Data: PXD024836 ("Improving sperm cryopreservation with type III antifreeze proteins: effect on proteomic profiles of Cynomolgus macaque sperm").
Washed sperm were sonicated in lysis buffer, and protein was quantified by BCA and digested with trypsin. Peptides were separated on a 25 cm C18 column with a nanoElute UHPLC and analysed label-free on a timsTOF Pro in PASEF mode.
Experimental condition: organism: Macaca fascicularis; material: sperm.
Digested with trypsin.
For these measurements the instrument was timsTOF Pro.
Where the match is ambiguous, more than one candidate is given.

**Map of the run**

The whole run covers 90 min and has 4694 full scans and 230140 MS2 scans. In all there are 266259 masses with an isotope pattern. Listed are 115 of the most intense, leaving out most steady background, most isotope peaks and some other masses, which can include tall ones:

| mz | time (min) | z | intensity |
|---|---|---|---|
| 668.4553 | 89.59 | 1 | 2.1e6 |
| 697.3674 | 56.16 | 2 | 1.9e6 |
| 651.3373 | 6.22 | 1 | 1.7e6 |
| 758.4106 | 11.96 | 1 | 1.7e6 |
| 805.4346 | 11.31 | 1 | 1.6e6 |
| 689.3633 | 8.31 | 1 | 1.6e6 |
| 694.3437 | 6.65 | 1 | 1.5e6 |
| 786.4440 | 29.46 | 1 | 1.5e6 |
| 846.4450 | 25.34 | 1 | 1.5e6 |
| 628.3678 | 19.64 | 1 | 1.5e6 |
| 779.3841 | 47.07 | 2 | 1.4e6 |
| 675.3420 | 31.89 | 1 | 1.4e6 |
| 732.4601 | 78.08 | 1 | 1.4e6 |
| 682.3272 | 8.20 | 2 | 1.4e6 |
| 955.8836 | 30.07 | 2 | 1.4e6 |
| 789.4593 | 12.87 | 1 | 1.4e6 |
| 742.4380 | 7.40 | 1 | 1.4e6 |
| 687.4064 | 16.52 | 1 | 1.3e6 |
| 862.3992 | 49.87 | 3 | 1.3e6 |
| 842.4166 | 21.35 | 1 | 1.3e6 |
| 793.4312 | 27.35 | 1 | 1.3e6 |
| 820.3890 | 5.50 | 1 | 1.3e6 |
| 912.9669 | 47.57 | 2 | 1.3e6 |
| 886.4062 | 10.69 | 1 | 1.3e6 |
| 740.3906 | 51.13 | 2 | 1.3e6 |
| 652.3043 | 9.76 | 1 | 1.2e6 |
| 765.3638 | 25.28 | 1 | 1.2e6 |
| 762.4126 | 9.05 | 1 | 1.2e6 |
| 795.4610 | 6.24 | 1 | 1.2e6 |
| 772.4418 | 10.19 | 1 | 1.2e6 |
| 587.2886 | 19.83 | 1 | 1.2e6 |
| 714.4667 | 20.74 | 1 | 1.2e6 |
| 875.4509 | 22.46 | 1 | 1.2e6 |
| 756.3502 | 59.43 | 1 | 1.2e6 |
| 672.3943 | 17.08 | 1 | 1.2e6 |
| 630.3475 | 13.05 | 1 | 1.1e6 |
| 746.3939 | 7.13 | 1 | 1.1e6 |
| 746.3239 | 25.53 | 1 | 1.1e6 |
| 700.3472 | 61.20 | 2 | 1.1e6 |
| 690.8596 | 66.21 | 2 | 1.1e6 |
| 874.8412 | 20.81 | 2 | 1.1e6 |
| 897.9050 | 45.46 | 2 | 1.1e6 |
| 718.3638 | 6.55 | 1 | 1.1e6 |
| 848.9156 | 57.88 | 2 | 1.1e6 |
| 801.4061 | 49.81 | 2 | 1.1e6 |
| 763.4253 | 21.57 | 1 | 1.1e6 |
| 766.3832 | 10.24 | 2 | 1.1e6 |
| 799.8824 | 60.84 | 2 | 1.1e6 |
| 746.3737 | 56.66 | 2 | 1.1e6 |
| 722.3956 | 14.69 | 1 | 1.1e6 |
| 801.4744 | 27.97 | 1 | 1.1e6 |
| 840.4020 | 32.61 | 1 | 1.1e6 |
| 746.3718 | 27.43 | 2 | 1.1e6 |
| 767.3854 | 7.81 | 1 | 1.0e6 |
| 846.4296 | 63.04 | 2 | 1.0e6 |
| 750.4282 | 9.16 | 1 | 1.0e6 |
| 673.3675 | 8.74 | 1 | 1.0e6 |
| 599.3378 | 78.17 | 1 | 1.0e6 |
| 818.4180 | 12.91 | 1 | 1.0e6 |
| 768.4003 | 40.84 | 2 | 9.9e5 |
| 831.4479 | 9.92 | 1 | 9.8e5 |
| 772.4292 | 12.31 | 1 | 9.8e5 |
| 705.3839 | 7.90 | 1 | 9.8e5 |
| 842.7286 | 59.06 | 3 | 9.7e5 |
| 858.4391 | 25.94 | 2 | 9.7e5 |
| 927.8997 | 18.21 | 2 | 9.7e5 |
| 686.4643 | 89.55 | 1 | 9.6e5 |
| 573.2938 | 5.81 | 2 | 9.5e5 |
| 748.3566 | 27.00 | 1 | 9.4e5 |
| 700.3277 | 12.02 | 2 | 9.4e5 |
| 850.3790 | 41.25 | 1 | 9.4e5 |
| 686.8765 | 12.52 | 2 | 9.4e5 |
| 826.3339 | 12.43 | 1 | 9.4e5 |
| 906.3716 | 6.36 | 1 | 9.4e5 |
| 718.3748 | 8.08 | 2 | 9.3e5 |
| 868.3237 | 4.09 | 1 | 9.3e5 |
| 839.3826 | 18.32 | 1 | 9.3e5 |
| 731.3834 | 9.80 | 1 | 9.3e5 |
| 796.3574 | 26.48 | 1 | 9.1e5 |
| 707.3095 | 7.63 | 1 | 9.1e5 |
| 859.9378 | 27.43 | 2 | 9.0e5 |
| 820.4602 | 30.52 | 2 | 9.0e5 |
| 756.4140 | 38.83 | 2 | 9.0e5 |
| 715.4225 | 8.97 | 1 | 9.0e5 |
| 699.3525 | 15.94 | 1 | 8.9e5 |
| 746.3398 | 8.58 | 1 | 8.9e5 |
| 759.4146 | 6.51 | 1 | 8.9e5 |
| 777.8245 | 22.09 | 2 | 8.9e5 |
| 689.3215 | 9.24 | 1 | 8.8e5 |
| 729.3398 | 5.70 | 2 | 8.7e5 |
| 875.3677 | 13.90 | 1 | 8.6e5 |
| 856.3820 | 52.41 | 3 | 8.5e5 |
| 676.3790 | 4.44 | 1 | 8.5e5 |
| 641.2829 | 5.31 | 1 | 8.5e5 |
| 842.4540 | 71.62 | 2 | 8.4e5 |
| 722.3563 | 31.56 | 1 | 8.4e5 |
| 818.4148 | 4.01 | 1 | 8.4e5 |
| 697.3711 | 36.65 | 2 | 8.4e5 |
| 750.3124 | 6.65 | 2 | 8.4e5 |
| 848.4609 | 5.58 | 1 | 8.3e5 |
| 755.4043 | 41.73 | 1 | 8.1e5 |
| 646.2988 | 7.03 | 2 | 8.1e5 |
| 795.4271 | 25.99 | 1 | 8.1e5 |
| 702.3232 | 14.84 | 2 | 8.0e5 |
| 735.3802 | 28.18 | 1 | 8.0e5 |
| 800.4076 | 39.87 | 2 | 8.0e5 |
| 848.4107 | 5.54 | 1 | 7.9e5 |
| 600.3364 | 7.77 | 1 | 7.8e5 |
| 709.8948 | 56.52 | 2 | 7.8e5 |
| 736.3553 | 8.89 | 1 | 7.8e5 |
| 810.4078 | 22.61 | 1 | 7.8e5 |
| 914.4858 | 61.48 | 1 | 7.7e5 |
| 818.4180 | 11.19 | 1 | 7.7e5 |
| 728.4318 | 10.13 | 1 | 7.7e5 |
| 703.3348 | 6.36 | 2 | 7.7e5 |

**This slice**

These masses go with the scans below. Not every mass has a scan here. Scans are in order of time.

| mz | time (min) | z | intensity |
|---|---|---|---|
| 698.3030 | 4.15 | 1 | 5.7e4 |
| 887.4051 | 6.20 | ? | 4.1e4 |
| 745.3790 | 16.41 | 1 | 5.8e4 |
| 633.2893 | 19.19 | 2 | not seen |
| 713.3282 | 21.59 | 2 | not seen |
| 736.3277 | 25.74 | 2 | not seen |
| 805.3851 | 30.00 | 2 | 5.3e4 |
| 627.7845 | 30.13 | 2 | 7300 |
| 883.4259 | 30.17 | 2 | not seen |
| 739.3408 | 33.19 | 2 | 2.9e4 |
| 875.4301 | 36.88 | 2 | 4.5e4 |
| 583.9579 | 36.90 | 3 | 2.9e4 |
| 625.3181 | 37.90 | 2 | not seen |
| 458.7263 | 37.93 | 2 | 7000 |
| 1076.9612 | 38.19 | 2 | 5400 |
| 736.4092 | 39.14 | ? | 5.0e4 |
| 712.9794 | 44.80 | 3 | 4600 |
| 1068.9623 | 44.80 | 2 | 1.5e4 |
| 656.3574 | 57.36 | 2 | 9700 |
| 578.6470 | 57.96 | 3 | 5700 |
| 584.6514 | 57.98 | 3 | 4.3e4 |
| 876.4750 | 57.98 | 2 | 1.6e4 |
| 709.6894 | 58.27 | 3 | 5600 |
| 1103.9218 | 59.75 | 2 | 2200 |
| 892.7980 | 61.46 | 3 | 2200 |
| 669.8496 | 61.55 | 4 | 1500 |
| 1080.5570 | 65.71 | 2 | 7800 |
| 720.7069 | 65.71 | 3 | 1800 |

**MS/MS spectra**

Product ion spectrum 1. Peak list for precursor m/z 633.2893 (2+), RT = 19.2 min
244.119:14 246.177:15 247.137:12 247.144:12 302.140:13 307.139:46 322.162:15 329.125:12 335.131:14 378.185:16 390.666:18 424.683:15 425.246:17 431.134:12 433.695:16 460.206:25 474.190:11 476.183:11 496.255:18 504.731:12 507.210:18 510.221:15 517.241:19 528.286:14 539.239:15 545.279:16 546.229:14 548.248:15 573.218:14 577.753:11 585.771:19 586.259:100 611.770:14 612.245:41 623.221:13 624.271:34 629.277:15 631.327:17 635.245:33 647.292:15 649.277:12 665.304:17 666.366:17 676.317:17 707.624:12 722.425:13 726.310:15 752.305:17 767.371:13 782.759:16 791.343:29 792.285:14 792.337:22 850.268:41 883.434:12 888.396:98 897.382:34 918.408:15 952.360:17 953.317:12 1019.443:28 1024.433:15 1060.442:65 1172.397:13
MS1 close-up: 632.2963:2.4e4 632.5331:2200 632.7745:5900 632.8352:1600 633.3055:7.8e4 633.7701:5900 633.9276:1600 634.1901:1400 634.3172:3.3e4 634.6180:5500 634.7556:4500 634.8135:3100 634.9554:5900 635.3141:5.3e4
Hits:
  VFMPDEDERK (prob. 0.55)
Fragment matches:
676.317 → y5
791.343 → y6
888.396 → y7
1019.443 → y8
510.221 → y8 2+
247.144 → b2
378.185 → b3
624.271 → parent-H2O 2+

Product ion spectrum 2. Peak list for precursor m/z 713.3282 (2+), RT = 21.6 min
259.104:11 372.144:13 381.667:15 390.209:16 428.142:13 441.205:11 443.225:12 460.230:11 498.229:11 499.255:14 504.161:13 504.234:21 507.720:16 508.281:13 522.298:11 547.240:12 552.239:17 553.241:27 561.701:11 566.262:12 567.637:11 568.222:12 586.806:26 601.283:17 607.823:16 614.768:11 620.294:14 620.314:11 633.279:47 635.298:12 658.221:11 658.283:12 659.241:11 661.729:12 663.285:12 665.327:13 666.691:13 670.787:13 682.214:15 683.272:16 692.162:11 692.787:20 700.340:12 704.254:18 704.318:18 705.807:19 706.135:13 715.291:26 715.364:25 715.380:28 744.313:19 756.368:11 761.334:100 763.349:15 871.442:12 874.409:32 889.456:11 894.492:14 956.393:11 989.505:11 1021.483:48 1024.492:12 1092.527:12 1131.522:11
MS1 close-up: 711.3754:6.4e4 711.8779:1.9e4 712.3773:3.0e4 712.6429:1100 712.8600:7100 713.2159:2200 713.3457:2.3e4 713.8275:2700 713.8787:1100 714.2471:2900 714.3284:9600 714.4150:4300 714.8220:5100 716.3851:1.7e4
Hits:
  FEQFIQENDQK (prob. 0.99)
Fragment matches:
504.234 → y4
633.279 → y5
761.334 → y6
874.409 → y7
1021.483 → y8
552.239 → b4
665.327 → b5
744.313 → y6-NH3
1131.522 → y9-H2O
566.262 → y9-H2O 2+
259.104 → b2-H2O
704.318 → parent-H2O 2+
372.144 → int(QEN)

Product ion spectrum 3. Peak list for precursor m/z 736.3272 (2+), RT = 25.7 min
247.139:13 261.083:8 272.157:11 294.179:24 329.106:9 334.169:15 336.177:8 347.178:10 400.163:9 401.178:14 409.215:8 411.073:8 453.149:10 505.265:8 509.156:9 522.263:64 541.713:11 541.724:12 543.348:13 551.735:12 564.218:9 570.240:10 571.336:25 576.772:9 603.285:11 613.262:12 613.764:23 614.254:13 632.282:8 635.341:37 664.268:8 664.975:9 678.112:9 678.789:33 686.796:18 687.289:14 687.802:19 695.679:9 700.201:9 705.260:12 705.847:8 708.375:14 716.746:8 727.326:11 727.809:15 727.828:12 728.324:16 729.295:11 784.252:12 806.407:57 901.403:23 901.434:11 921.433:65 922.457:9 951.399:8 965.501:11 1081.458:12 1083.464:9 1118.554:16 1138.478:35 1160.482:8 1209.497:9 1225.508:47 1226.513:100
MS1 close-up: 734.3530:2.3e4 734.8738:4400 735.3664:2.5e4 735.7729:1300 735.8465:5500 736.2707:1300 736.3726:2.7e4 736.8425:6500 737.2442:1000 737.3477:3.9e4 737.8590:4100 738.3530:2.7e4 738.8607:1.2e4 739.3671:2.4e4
Hits:
  VFSGC(cam)DGNLNNFK (prob. 0.99)
Fragment matches:
294.179 → y2
522.263 → y4
635.341 → y5
806.407 → y7
921.433 → y8
1081.458 → y9
1138.478 → y10
1225.508 → y11
613.262 → y11 2+
686.796 → y12 2+
247.139 → b2
334.169 → b3
705.260 → b7-H2O
1160.482 → b11-H2O
727.326 → parent-H2O 2+
727.828 → parent-NH3 2+
728.324 → parent-NH3 2+ iso1

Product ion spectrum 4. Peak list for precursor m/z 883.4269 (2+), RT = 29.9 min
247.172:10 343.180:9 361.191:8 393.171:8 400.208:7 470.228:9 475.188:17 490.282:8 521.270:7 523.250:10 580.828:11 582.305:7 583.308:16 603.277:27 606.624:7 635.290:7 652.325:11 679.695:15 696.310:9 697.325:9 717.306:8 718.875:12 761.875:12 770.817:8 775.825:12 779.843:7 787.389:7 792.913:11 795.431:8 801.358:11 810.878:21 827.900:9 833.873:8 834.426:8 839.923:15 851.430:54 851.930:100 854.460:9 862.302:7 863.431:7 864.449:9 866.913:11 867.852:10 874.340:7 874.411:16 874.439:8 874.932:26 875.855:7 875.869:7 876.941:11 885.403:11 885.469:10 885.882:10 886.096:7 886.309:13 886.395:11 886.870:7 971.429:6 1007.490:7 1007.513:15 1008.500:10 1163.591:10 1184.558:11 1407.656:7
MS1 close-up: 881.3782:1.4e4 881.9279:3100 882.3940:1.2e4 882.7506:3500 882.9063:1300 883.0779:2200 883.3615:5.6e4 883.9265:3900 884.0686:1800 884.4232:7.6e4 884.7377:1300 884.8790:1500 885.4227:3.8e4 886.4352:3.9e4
Hits:
  LMSHLGRPDGVPM(ox)PDK (prob. 0.45)
Fragment matches:
603.277 → y5
874.411 → y8
1184.558 → y11
582.305 → b5
795.431 → b7
1007.513 → b9
1163.591 → b11
874.439 → parent-H2O 2+
874.932 → parent-NH3 2+

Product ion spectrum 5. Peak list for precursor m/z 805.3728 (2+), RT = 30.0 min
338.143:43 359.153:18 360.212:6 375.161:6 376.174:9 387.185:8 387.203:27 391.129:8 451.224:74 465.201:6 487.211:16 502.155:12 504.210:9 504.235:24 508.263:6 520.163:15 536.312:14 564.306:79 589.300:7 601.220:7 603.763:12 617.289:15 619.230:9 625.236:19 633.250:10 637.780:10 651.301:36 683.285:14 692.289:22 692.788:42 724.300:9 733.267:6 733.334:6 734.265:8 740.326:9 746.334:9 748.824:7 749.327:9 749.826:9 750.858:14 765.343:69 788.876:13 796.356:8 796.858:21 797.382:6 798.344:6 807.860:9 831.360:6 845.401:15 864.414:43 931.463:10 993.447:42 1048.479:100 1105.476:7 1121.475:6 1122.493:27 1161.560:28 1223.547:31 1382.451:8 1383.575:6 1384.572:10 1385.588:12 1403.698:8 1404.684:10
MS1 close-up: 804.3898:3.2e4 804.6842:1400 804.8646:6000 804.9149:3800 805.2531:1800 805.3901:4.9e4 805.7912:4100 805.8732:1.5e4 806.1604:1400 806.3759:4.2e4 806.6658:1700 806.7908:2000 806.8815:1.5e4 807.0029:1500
Hits:
  LLC(cam)TEEVNFQNDK (prob. 0.99)
Fragment matches:
376.174 → y3
504.235 → y4
651.301 → y5
765.343 → y6
864.414 → y7
993.447 → y8
1122.493 → y9
1223.547 → y10
1383.575 → y11
692.289 → y11 2+
748.824 → y12 2+
387.203 → b3
617.289 → b5
746.334 → b6
845.401 → b7
359.153 → y3-NH3
487.211 → y4-NH3
1105.476 → y9-NH3
603.763 → y10-NH3 2+
683.285 → y11-H2O 2+
740.326 → y12-NH3 2+
796.356 → parent-H2O 2+
796.858 → parent-NH3 2+
504.210 → int(LC(cam)TE)
520.163 → int(C(cam)TEE)
749.327 → y12 2+ iso1
749.826 → y12 2+ iso2
1384.572 → y11 iso1

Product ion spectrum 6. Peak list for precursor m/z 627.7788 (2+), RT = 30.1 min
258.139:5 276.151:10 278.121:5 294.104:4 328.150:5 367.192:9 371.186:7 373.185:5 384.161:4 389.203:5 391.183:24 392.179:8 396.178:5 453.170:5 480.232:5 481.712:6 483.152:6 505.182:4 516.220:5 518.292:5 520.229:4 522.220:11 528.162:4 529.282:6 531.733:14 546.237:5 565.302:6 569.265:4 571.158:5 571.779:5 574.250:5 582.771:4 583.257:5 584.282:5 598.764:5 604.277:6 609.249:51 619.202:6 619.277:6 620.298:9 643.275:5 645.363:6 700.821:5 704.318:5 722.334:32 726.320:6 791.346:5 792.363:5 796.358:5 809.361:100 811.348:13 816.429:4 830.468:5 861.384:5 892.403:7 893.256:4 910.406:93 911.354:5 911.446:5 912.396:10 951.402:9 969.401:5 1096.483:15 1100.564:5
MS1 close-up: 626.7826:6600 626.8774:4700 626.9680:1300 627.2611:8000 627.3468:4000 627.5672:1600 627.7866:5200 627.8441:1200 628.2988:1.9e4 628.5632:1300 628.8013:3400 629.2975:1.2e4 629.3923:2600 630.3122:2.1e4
Hits:
  ASWTSLSMDEK (prob. 0.99)
Fragment matches:
276.151 → y2
391.183 → y3
522.220 → y4
609.249 → y5
722.334 → y6
809.361 → y7
910.406 → y8
1096.483 → y9
258.139 → y2-H2O
505.182 → y4-NH3
704.318 → y6-H2O
791.346 → y7-H2O
396.178 → y7-H2O 2+
892.403 → y8-H2O
583.257 → y10-H2O 2+
619.277 → parent-NH3 2+

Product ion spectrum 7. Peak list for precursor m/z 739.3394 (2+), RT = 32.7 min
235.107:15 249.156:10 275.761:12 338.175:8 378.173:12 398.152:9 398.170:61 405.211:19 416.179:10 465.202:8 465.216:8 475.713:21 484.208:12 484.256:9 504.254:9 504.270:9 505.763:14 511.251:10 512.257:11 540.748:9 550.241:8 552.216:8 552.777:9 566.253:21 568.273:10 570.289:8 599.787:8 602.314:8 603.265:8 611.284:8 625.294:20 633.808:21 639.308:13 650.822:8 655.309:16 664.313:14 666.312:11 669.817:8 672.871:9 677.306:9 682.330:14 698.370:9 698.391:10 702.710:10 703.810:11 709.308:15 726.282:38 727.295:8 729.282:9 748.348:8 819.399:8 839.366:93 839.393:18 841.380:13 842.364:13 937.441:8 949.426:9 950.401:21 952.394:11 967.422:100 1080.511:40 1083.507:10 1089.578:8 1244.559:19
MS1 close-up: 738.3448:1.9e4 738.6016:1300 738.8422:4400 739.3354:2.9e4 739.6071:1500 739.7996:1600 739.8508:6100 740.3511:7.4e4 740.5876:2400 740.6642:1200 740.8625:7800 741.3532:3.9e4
Hits:
  AYYLQLC(cam)TSAC(cam)K (prob. 0.99)
Fragment matches:
378.173 → y3
465.216 → y4
566.253 → y5
726.282 → y6
839.366 → y7
967.422 → y8
484.208 → y8 2+
1080.511 → y9
540.748 → y9 2+
703.810 → y11 2+
235.107 → b2
398.170 → b3
511.251 → b4
639.308 → b5
949.426 → y8-H2O
950.401 → y8-NH3
475.713 → y8-NH3 2+
405.211 → int(YLQ)
568.273 → int(YYLQ)

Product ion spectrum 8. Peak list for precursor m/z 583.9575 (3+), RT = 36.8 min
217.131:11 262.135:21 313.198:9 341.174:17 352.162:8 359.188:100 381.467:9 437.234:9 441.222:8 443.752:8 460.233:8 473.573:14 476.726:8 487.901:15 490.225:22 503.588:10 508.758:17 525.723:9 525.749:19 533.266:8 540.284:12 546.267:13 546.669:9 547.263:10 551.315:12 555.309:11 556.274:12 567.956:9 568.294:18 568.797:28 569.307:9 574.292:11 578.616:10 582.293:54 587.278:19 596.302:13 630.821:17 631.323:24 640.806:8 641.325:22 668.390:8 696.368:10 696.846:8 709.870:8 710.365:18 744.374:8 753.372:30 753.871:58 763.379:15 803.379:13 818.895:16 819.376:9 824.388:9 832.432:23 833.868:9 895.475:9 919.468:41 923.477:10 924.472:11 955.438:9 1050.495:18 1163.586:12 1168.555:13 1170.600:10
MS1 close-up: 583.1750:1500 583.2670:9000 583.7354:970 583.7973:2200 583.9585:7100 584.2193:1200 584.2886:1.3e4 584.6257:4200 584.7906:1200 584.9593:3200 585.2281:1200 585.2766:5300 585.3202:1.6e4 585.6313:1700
Hits:
  LMSHLGRPDGVPMPDK (prob. 0.99)
Fragment matches:
262.135 → y2
359.188 → y3
490.225 → y4
587.278 → y5
955.438 → y9
556.274 → y10 2+
1168.555 → y11
641.325 → y12 2+
473.573 → y13 3+
753.372 → y14 2+
818.895 → y15 2+
1163.586 → b11
582.293 → b11 2+
630.821 → b12 2+
341.174 → y3-H2O
547.263 → y10-H2O 2+
744.374 → y14-H2O 2+
217.131 → a2
631.323 → b12 2+ iso1

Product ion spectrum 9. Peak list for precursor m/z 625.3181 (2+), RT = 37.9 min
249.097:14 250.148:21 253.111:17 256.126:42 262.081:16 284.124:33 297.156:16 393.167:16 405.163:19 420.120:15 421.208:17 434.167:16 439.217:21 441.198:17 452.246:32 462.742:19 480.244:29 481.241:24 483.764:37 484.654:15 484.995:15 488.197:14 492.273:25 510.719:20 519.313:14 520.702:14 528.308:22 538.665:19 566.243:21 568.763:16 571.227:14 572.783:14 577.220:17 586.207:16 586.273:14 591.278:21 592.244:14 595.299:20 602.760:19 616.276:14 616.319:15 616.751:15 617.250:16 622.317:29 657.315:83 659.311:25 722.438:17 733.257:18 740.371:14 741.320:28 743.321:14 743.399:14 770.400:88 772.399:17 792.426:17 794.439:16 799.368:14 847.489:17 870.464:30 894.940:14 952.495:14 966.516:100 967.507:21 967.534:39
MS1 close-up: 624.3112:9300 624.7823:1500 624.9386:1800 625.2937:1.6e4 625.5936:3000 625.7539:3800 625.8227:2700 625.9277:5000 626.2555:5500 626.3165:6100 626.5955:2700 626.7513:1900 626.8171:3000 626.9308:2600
Hits:
  AT(-h2o)EPVIAFYEK (prob. 0.25)
  ATE(-h2o)PVIAFYEK (prob. 0.10)
The site of the modification is ambiguous.
Fragment matches (top candidate):
439.217 → y3
586.273 → y4
657.315 → y5
770.400 → y6
966.516 → y8
483.764 → y8 2+
284.124 → b3
480.244 → b5
421.208 → y3-H2O
256.126 → a3
452.246 → a5
616.319 → parent-H2O 2+

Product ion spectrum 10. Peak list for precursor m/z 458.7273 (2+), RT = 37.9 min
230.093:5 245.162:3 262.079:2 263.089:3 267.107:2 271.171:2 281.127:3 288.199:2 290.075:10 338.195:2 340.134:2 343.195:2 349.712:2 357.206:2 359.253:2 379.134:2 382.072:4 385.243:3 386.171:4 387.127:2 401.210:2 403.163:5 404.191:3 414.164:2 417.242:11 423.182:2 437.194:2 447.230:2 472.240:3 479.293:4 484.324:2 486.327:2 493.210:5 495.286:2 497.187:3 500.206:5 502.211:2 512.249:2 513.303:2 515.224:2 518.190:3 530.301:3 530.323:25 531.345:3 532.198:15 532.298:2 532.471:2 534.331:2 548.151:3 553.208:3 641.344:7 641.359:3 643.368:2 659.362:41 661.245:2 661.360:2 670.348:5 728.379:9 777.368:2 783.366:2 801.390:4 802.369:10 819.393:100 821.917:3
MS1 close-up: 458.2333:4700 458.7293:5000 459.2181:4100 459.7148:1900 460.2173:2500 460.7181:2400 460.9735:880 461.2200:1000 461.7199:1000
Hits:
  PC(cam)EIELR (prob. 0.99)
Fragment matches:
288.199 → y2
417.242 → y3
530.323 → y4
659.362 → y5
819.393 → y6
387.127 → b3
500.206 → b4
271.171 → y2-NH3
641.359 → y5-H2O
802.369 → y6-NH3
230.093 → a2
290.075 → int(C(cam)E)
532.198 → int(C(cam)EIE)

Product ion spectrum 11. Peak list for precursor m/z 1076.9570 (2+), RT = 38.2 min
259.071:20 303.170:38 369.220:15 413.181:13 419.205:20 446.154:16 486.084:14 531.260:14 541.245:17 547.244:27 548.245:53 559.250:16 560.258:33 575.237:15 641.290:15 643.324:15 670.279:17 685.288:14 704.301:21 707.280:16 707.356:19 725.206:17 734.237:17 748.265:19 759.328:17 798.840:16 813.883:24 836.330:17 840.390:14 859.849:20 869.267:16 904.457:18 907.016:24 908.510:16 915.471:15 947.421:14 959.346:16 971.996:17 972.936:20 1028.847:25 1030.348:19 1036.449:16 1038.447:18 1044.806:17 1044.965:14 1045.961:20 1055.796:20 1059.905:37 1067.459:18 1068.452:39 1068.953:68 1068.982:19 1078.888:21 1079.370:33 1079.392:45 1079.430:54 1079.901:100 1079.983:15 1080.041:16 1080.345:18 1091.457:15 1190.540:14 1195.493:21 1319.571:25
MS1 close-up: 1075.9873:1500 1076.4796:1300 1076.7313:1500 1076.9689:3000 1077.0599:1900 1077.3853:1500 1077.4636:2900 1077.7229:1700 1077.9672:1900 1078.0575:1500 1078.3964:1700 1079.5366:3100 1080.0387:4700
Hits:
  EMGQLQM(ox)EQC(cam)ELLEDQR (prob. 0.85)
Fragment matches:
547.244 → y4
1190.540 → y9
1319.571 → y10
559.250 → b5
541.245 → b5-H2O
670.279 → b6-NH3
531.260 → a5
1044.965 → parent-CH4SO 2+
1068.452 → parent-NH3 2+
1068.953 → parent-NH3 2+ iso1

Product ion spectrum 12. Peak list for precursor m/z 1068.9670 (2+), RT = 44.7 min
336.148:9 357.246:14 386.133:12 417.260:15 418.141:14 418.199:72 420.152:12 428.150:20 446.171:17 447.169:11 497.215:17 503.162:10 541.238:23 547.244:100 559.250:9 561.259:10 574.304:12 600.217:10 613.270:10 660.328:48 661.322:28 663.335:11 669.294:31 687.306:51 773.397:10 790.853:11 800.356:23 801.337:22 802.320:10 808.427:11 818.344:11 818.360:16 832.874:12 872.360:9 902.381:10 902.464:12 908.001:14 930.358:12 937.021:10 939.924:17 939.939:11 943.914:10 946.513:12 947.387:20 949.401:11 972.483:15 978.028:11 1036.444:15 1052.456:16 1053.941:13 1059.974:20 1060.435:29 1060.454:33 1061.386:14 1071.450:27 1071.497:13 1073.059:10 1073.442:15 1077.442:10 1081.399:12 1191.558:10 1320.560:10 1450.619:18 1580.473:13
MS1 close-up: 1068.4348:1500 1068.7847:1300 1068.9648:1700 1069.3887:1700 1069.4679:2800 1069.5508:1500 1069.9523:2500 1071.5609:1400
Hits:
  EMGQLQMEQC(cam)ELLEDQR (prob. 0.99)
Fragment matches:
418.199 → y3
547.244 → y4
660.328 → y5
773.397 → y6
902.464 → y7
1450.619 → y11
446.171 → b4
559.250 → b5
687.306 → b6
818.360 → b7
947.387 → b8
428.150 → b4-H2O
541.238 → b5-H2O
669.294 → b6-H2O
930.358 → b8-NH3
1059.974 → parent-H2O 2+
1060.454 → parent-NH3 2+

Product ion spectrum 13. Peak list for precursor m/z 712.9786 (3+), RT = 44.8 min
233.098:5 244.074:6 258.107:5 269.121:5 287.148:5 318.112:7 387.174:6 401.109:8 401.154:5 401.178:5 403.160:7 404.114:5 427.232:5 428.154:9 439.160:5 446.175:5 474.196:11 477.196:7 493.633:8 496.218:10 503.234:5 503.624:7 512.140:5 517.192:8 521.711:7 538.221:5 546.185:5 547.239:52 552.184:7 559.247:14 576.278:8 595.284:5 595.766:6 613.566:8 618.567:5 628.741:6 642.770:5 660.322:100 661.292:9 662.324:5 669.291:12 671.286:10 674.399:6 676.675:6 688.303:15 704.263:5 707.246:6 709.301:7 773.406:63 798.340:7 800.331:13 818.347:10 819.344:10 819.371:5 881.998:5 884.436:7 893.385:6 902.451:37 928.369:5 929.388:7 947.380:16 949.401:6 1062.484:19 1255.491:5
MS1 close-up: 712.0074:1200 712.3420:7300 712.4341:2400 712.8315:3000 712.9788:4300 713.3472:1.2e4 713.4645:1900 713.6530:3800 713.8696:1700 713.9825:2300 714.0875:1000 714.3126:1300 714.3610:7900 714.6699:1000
The same neutral mass as scan 12, in a different charge state and at about the same time. The peaks in common include scan 12's b4, b5, b7, b8, y4, y5, y6 and y7.
Hits:
  EMGQLQMEQC(cam)ELLEDQR (prob. 0.99)
Fragment matches:
547.239 → y4
660.322 → y5
773.406 → y6
902.451 → y7
1062.484 → y8
595.766 → y9 2+
318.112 → b3
446.175 → b4
559.247 → b5
818.347 → b7
947.380 → b8
401.178 → y3-NH3
884.436 → y7-H2O
428.154 → b4-H2O
669.291 → b6-H2O
800.331 → b7-H2O
929.388 → b8-H2O
233.098 → a2
258.107 → int(EQ)
403.160 → int(C(cam)EL)
819.344 → b7 iso1

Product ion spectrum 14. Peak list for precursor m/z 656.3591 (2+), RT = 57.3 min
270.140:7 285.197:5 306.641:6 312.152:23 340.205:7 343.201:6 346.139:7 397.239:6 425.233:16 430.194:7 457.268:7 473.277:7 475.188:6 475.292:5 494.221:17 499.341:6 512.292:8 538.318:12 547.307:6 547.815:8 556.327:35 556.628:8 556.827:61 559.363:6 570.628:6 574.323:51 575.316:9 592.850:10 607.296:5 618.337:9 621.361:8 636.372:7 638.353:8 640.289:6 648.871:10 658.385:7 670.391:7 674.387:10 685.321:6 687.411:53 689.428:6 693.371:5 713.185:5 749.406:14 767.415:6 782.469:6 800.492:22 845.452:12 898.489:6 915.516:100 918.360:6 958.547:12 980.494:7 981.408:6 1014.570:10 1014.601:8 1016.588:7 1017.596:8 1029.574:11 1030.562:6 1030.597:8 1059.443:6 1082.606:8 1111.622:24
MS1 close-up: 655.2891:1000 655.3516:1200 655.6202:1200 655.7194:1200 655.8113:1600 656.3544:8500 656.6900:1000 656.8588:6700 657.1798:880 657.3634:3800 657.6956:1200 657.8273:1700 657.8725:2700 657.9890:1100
Hits:
  EAPVDLLTQIGR (prob. 0.99)
Fragment matches:
473.277 → y4
574.323 → y5
687.411 → y6
800.492 → y7
915.516 → y8
1014.601 → y9
1111.622 → y10
556.327 → y10 2+
670.391 → y6-NH3
782.469 → y7-H2O
898.489 → y8-NH3
547.307 → y10-H2O 2+
547.815 → y10-NH3 2+
494.221 → b5-H2O
607.296 → b6-H2O
270.140 → a3
312.152 → int(PVD)
538.318 → int(PVDLL)

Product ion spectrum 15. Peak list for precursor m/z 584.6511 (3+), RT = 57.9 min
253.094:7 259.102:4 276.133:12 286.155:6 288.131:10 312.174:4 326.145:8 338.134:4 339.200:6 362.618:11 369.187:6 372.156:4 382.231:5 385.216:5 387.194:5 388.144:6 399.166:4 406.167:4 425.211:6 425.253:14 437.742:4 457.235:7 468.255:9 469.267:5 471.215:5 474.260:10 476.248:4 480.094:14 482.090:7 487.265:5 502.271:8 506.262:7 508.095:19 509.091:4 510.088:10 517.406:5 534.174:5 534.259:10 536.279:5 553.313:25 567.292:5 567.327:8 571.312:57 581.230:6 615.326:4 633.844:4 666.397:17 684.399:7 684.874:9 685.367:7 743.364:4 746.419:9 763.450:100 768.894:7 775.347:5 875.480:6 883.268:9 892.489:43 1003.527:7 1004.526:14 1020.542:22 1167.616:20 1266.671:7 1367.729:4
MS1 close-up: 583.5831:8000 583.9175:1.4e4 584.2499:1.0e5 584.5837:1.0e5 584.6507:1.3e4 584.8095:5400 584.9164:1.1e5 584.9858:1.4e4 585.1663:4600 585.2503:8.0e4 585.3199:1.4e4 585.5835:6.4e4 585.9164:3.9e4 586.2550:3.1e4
Hits:
  VVWTVFQEPIQLHR (prob. 0.99)
Fragment matches:
312.174 → y2
425.253 → y3
553.313 → y4
666.397 → y5
763.450 → y6
382.231 → y6 2+
892.489 → y7
1020.542 → y8
1167.616 → y9
1266.671 → y10
633.844 → y10 2+
1367.729 → y11
385.216 → b3
746.419 → y6-NH3
437.742 → y7-H2O 2+
1003.527 → y8-NH3
502.271 → y8-NH3 2+
768.894 → y12-NH3 2+
468.255 → b4-H2O
567.327 → b5-H2O
276.133 → int(FQ)
288.131 → int(WT)
339.200 → int(PIQ)
476.248 → int(TVFQ)

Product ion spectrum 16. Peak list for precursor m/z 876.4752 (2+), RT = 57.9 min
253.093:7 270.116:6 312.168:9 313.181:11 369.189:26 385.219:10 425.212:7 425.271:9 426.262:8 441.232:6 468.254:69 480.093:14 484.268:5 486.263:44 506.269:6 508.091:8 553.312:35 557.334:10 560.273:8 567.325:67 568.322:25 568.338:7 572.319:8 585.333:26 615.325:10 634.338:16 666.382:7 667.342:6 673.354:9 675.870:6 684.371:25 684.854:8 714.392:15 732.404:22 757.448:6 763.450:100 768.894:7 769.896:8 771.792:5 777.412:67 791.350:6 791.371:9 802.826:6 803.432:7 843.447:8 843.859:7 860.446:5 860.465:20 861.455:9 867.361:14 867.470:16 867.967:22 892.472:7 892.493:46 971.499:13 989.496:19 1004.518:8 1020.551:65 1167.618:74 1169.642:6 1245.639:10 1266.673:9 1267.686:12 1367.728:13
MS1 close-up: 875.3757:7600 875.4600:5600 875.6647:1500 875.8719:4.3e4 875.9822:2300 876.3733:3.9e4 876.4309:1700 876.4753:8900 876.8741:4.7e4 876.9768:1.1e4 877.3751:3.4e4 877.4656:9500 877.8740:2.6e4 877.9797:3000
Same neutral mass as scan 15, at another charge and at about the same time. Recurring here: scan 15's b3, y4, y6, y7, y8, y9, y10 and y11.
Hits:
  VVWTVFQEPIQLHR (prob. 0.99)
Fragment matches:
553.312 → y4
763.450 → y6
892.493 → y7
1020.551 → y8
1167.618 → y9
1266.673 → y10
1367.728 → y11
684.371 → y11 2+
777.412 → y12 2+
385.219 → b3
486.263 → b4
585.333 → b5
732.404 → b6
860.465 → b7
989.496 → b8
768.894 → y12-NH3 2+
468.254 → b4-H2O
567.325 → b5-H2O
714.392 → b6-H2O
843.447 → b7-NH3
971.499 → b8-H2O
867.470 → parent-H2O 2+
867.967 → parent-NH3 2+
1267.686 → y10 iso1

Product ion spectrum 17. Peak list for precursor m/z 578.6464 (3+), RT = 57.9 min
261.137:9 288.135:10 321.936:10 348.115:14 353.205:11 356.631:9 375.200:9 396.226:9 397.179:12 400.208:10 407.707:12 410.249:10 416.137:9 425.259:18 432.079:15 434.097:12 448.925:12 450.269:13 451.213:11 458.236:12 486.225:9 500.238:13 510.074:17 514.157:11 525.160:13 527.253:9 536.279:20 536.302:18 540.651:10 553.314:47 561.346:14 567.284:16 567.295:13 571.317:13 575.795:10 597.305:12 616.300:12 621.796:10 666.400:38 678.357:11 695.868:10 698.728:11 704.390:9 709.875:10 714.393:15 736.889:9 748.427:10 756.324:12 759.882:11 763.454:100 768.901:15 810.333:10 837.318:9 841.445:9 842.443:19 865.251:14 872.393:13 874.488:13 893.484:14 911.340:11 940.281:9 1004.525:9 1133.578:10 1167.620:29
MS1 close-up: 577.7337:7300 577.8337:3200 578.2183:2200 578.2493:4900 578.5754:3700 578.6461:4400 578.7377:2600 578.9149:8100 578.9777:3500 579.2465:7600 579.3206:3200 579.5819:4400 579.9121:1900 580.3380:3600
Against scan 15, the neutral mass is about 18.01 Da lighter. The peaks in common include that scan's y3, y4, y5, y6 and y9.
Hits:
  VVWT(-h2o)VFQEPIQLHR (prob. 0.75)
  VVWTVFQE(-h2o)PIQLHR (prob. 0.05)
The site of the modification is ambiguous.
Fragment matches (top candidate):
425.259 → y3
553.314 → y4
666.400 → y5
763.454 → y6
1167.620 → y9
714.393 → b6
842.443 → b7
874.488 → y7-H2O
575.795 → y9-NH3 2+
375.200 → int(VFQ)
458.236 → int(T(-h2o)VFQ)

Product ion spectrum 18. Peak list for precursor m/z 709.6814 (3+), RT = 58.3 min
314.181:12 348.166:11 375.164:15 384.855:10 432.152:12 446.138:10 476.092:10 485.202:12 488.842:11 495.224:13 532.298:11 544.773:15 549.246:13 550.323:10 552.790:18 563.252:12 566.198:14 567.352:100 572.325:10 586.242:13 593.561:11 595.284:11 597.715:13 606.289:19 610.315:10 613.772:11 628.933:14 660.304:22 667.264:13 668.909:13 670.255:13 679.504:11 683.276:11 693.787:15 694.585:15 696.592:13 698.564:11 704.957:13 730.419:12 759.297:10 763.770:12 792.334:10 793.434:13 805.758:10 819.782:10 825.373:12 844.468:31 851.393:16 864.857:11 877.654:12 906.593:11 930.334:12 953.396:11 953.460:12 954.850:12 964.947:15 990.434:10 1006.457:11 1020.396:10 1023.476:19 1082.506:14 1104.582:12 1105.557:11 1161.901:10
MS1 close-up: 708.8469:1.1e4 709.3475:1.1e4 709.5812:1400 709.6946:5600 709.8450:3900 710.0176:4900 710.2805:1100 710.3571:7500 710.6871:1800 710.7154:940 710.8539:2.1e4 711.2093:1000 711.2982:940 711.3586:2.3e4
Hits:
  YSIMINEATPYNYPVPVR (prob. 0.90)
Fragment matches:
567.352 → y5
730.419 → y6
844.468 → y7
1104.582 → y9
552.790 → y9 2+
495.224 → b4
851.393 → b7
1023.476 → b9
550.323 → y5-NH3
1006.457 → b9-NH3
375.164 → int(PYN)

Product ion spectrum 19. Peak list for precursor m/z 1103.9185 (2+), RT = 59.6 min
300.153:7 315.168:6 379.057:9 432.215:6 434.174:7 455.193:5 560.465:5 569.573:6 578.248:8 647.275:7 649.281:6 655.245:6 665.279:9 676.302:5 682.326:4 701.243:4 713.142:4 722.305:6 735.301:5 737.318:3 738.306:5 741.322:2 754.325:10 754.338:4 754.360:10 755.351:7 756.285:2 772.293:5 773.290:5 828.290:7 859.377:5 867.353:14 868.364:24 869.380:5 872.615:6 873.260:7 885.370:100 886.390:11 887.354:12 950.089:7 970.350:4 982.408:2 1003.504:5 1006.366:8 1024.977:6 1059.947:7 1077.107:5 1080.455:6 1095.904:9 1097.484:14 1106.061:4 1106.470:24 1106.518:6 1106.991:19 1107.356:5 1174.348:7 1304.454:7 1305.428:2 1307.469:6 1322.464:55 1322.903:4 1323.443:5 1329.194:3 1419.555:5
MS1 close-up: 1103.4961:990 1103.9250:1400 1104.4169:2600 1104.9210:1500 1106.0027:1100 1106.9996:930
Hits:
  MYGSFDALPPC(cam)C(cam)C(cam)DTNEGL (prob. 0.60)
Fragment matches:
432.215 → y4
1322.464 → y11
772.293 → b7
885.370 → b8
300.153 → y3-H2O
1304.454 → y11-H2O
455.193 → int(YGSF)

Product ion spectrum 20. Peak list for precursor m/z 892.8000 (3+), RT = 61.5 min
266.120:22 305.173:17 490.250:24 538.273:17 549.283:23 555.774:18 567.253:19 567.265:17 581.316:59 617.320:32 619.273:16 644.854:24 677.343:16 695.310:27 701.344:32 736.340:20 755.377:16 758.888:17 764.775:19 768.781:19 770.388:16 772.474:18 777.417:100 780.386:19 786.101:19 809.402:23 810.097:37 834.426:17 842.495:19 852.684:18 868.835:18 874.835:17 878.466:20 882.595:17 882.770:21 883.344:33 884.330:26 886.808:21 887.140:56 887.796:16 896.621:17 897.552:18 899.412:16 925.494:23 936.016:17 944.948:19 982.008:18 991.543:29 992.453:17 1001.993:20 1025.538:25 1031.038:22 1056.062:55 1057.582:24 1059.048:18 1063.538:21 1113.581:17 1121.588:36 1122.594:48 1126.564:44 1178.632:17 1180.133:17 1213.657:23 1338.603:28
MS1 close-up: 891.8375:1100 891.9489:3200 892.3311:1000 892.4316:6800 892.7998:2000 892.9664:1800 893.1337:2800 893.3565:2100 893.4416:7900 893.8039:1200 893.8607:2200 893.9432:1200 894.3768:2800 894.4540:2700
Hits:
  YSALMELLTTHQKPSIFVGPTGTGK (prob. 0.90)
Fragment matches:
617.320 → y7
644.854 → y13 2+
777.417 → y15 2+
878.466 → y17 2+
991.543 → y19 2+
1056.062 → y20 2+
1121.588 → y21 2+
1213.657 → y23 2+
695.310 → b6
758.888 → b13 2+
1059.048 → b19 2+

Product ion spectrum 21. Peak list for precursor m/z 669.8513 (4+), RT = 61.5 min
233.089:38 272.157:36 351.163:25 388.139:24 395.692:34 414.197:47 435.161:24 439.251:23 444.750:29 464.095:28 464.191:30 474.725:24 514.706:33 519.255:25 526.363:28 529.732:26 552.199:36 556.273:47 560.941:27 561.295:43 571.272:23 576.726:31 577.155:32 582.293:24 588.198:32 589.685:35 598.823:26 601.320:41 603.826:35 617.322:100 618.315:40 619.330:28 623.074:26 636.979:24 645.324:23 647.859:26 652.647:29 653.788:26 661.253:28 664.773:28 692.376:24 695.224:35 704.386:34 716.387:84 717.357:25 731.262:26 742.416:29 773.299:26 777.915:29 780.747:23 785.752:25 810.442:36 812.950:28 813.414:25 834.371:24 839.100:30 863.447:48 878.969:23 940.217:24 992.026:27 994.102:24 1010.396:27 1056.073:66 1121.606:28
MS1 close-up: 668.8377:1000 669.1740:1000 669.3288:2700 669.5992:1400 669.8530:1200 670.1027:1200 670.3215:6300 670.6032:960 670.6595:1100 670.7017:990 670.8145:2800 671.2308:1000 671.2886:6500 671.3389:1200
The same neutral mass as scan 20, at another charge and at about the same time. The peaks in common include that scan's y7, y20 2+ and y21 2+.
Hits:
  YSALMELLTTHQKPSIFVGPTGTGK (prob. 0.90)
Fragment matches:
617.322 → y7
716.387 → y8
863.447 → y9
1056.073 → y20 2+
704.386 → y20 3+
1121.606 → y21 2+
785.752 → y22 3+
233.089 → b2-H2O
272.157 → int(SAL)
414.197 → int(PTGTG)

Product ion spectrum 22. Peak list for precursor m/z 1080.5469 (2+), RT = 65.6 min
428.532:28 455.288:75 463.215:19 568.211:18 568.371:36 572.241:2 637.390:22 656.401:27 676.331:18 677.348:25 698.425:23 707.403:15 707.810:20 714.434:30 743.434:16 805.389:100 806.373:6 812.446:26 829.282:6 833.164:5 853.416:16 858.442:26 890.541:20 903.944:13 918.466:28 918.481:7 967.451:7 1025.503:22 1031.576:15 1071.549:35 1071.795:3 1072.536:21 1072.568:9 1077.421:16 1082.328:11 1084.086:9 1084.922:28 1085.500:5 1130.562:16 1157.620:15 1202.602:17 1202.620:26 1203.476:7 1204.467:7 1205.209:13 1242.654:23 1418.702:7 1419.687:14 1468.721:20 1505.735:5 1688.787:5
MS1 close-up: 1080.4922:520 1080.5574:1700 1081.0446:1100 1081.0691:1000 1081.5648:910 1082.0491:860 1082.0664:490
Hits:
  ILEVLSSSEGNILEDETAIK (prob. 0.90)
Fragment matches:
805.389 → y7
918.481 → y8
1031.576 → y9
1202.620 → y11
1418.702 → y13
1505.735 → y14
853.416 → y16 2+
455.288 → b4
568.371 → b5
1242.654 → b12
637.390 → b6-H2O
1071.549 → parent-H2O 2+

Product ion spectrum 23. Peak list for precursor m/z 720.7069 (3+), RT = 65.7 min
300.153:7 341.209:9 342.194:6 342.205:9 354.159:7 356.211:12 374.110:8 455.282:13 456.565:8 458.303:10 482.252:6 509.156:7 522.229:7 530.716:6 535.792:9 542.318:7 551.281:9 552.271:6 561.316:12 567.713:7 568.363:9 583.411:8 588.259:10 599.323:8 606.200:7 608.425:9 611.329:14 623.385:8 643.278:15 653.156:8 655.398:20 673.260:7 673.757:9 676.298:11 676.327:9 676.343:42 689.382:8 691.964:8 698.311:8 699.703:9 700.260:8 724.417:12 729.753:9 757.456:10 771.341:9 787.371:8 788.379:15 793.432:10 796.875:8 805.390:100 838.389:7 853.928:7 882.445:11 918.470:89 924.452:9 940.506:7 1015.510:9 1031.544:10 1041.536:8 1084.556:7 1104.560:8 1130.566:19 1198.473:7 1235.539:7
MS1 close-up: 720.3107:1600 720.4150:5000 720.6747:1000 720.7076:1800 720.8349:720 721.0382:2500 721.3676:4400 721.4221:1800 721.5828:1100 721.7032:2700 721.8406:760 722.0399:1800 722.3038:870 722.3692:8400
The same neutral mass as scan 22, in a different charge state and at about the same time. The peaks in common include scan 22's b4, b5, y7 and y8.
Hits:
  ILEVLSSSEGNILEDETAIK (prob. 0.90)
Fragment matches:
561.316 → y5
676.343 → y6
805.390 → y7
918.470 → y8
1031.544 → y9
796.875 → y15 2+
356.211 → b3
455.282 → b4
568.363 → b5
655.398 → b6
787.371 → y7-H2O
1015.510 → y19-NH3 2+
724.417 → b7-H2O
940.506 → b9-H2O

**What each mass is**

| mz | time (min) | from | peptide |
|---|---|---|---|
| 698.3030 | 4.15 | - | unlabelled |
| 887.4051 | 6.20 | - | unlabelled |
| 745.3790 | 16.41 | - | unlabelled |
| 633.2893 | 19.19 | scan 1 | VFMPDEDERK (uncertain) |
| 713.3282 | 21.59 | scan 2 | FEQFIQENDQK |
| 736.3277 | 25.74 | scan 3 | VFSGC(cam)DGNLNNFK |
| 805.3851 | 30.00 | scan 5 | LLC(cam)TEEVNFQNDK |
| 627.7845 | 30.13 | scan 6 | ASWTSLSMDEK |
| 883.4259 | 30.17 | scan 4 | LMSHLGRPDGVPM(ox)PDK (only a guess) |
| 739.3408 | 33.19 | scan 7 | AYYLQLC(cam)TSAC(cam)K |
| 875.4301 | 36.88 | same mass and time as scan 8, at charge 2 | LMSHLGRPDGVPMPDK |
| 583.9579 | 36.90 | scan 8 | LMSHLGRPDGVPMPDK |
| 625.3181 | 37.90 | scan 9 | AT(-h2o)EPVIAFYEK (only a guess) |
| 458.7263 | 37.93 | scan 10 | PC(cam)EIELR |
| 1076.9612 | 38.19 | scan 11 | EMGQLQM(ox)EQC(cam)ELLEDQR |
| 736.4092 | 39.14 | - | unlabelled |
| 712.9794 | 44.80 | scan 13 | EMGQLQMEQC(cam)ELLEDQR |
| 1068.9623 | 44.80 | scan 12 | EMGQLQMEQC(cam)ELLEDQR |
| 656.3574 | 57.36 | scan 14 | EAPVDLLTQIGR |
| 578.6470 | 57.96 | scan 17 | VVWT(-h2o)VFQEPIQLHR (site uncertain) |
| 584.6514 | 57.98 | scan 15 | VVWTVFQEPIQLHR |
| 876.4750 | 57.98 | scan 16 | VVWTVFQEPIQLHR |
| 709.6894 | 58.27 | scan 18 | YSIMINEATPYNYPVPVR |
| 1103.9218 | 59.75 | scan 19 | MYGSFDALPPC(cam)C(cam)C(cam)DTNEGL (uncertain) |
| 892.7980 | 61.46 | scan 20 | YSALMELLTTHQKPSIFVGPTGTGK |
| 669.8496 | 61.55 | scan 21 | YSALMELLTTHQKPSIFVGPTGTGK |
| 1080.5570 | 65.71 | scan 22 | ILEVLSSSEGNILEDETAIK |
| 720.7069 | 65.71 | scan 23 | ILEVLSSSEGNILEDETAIK |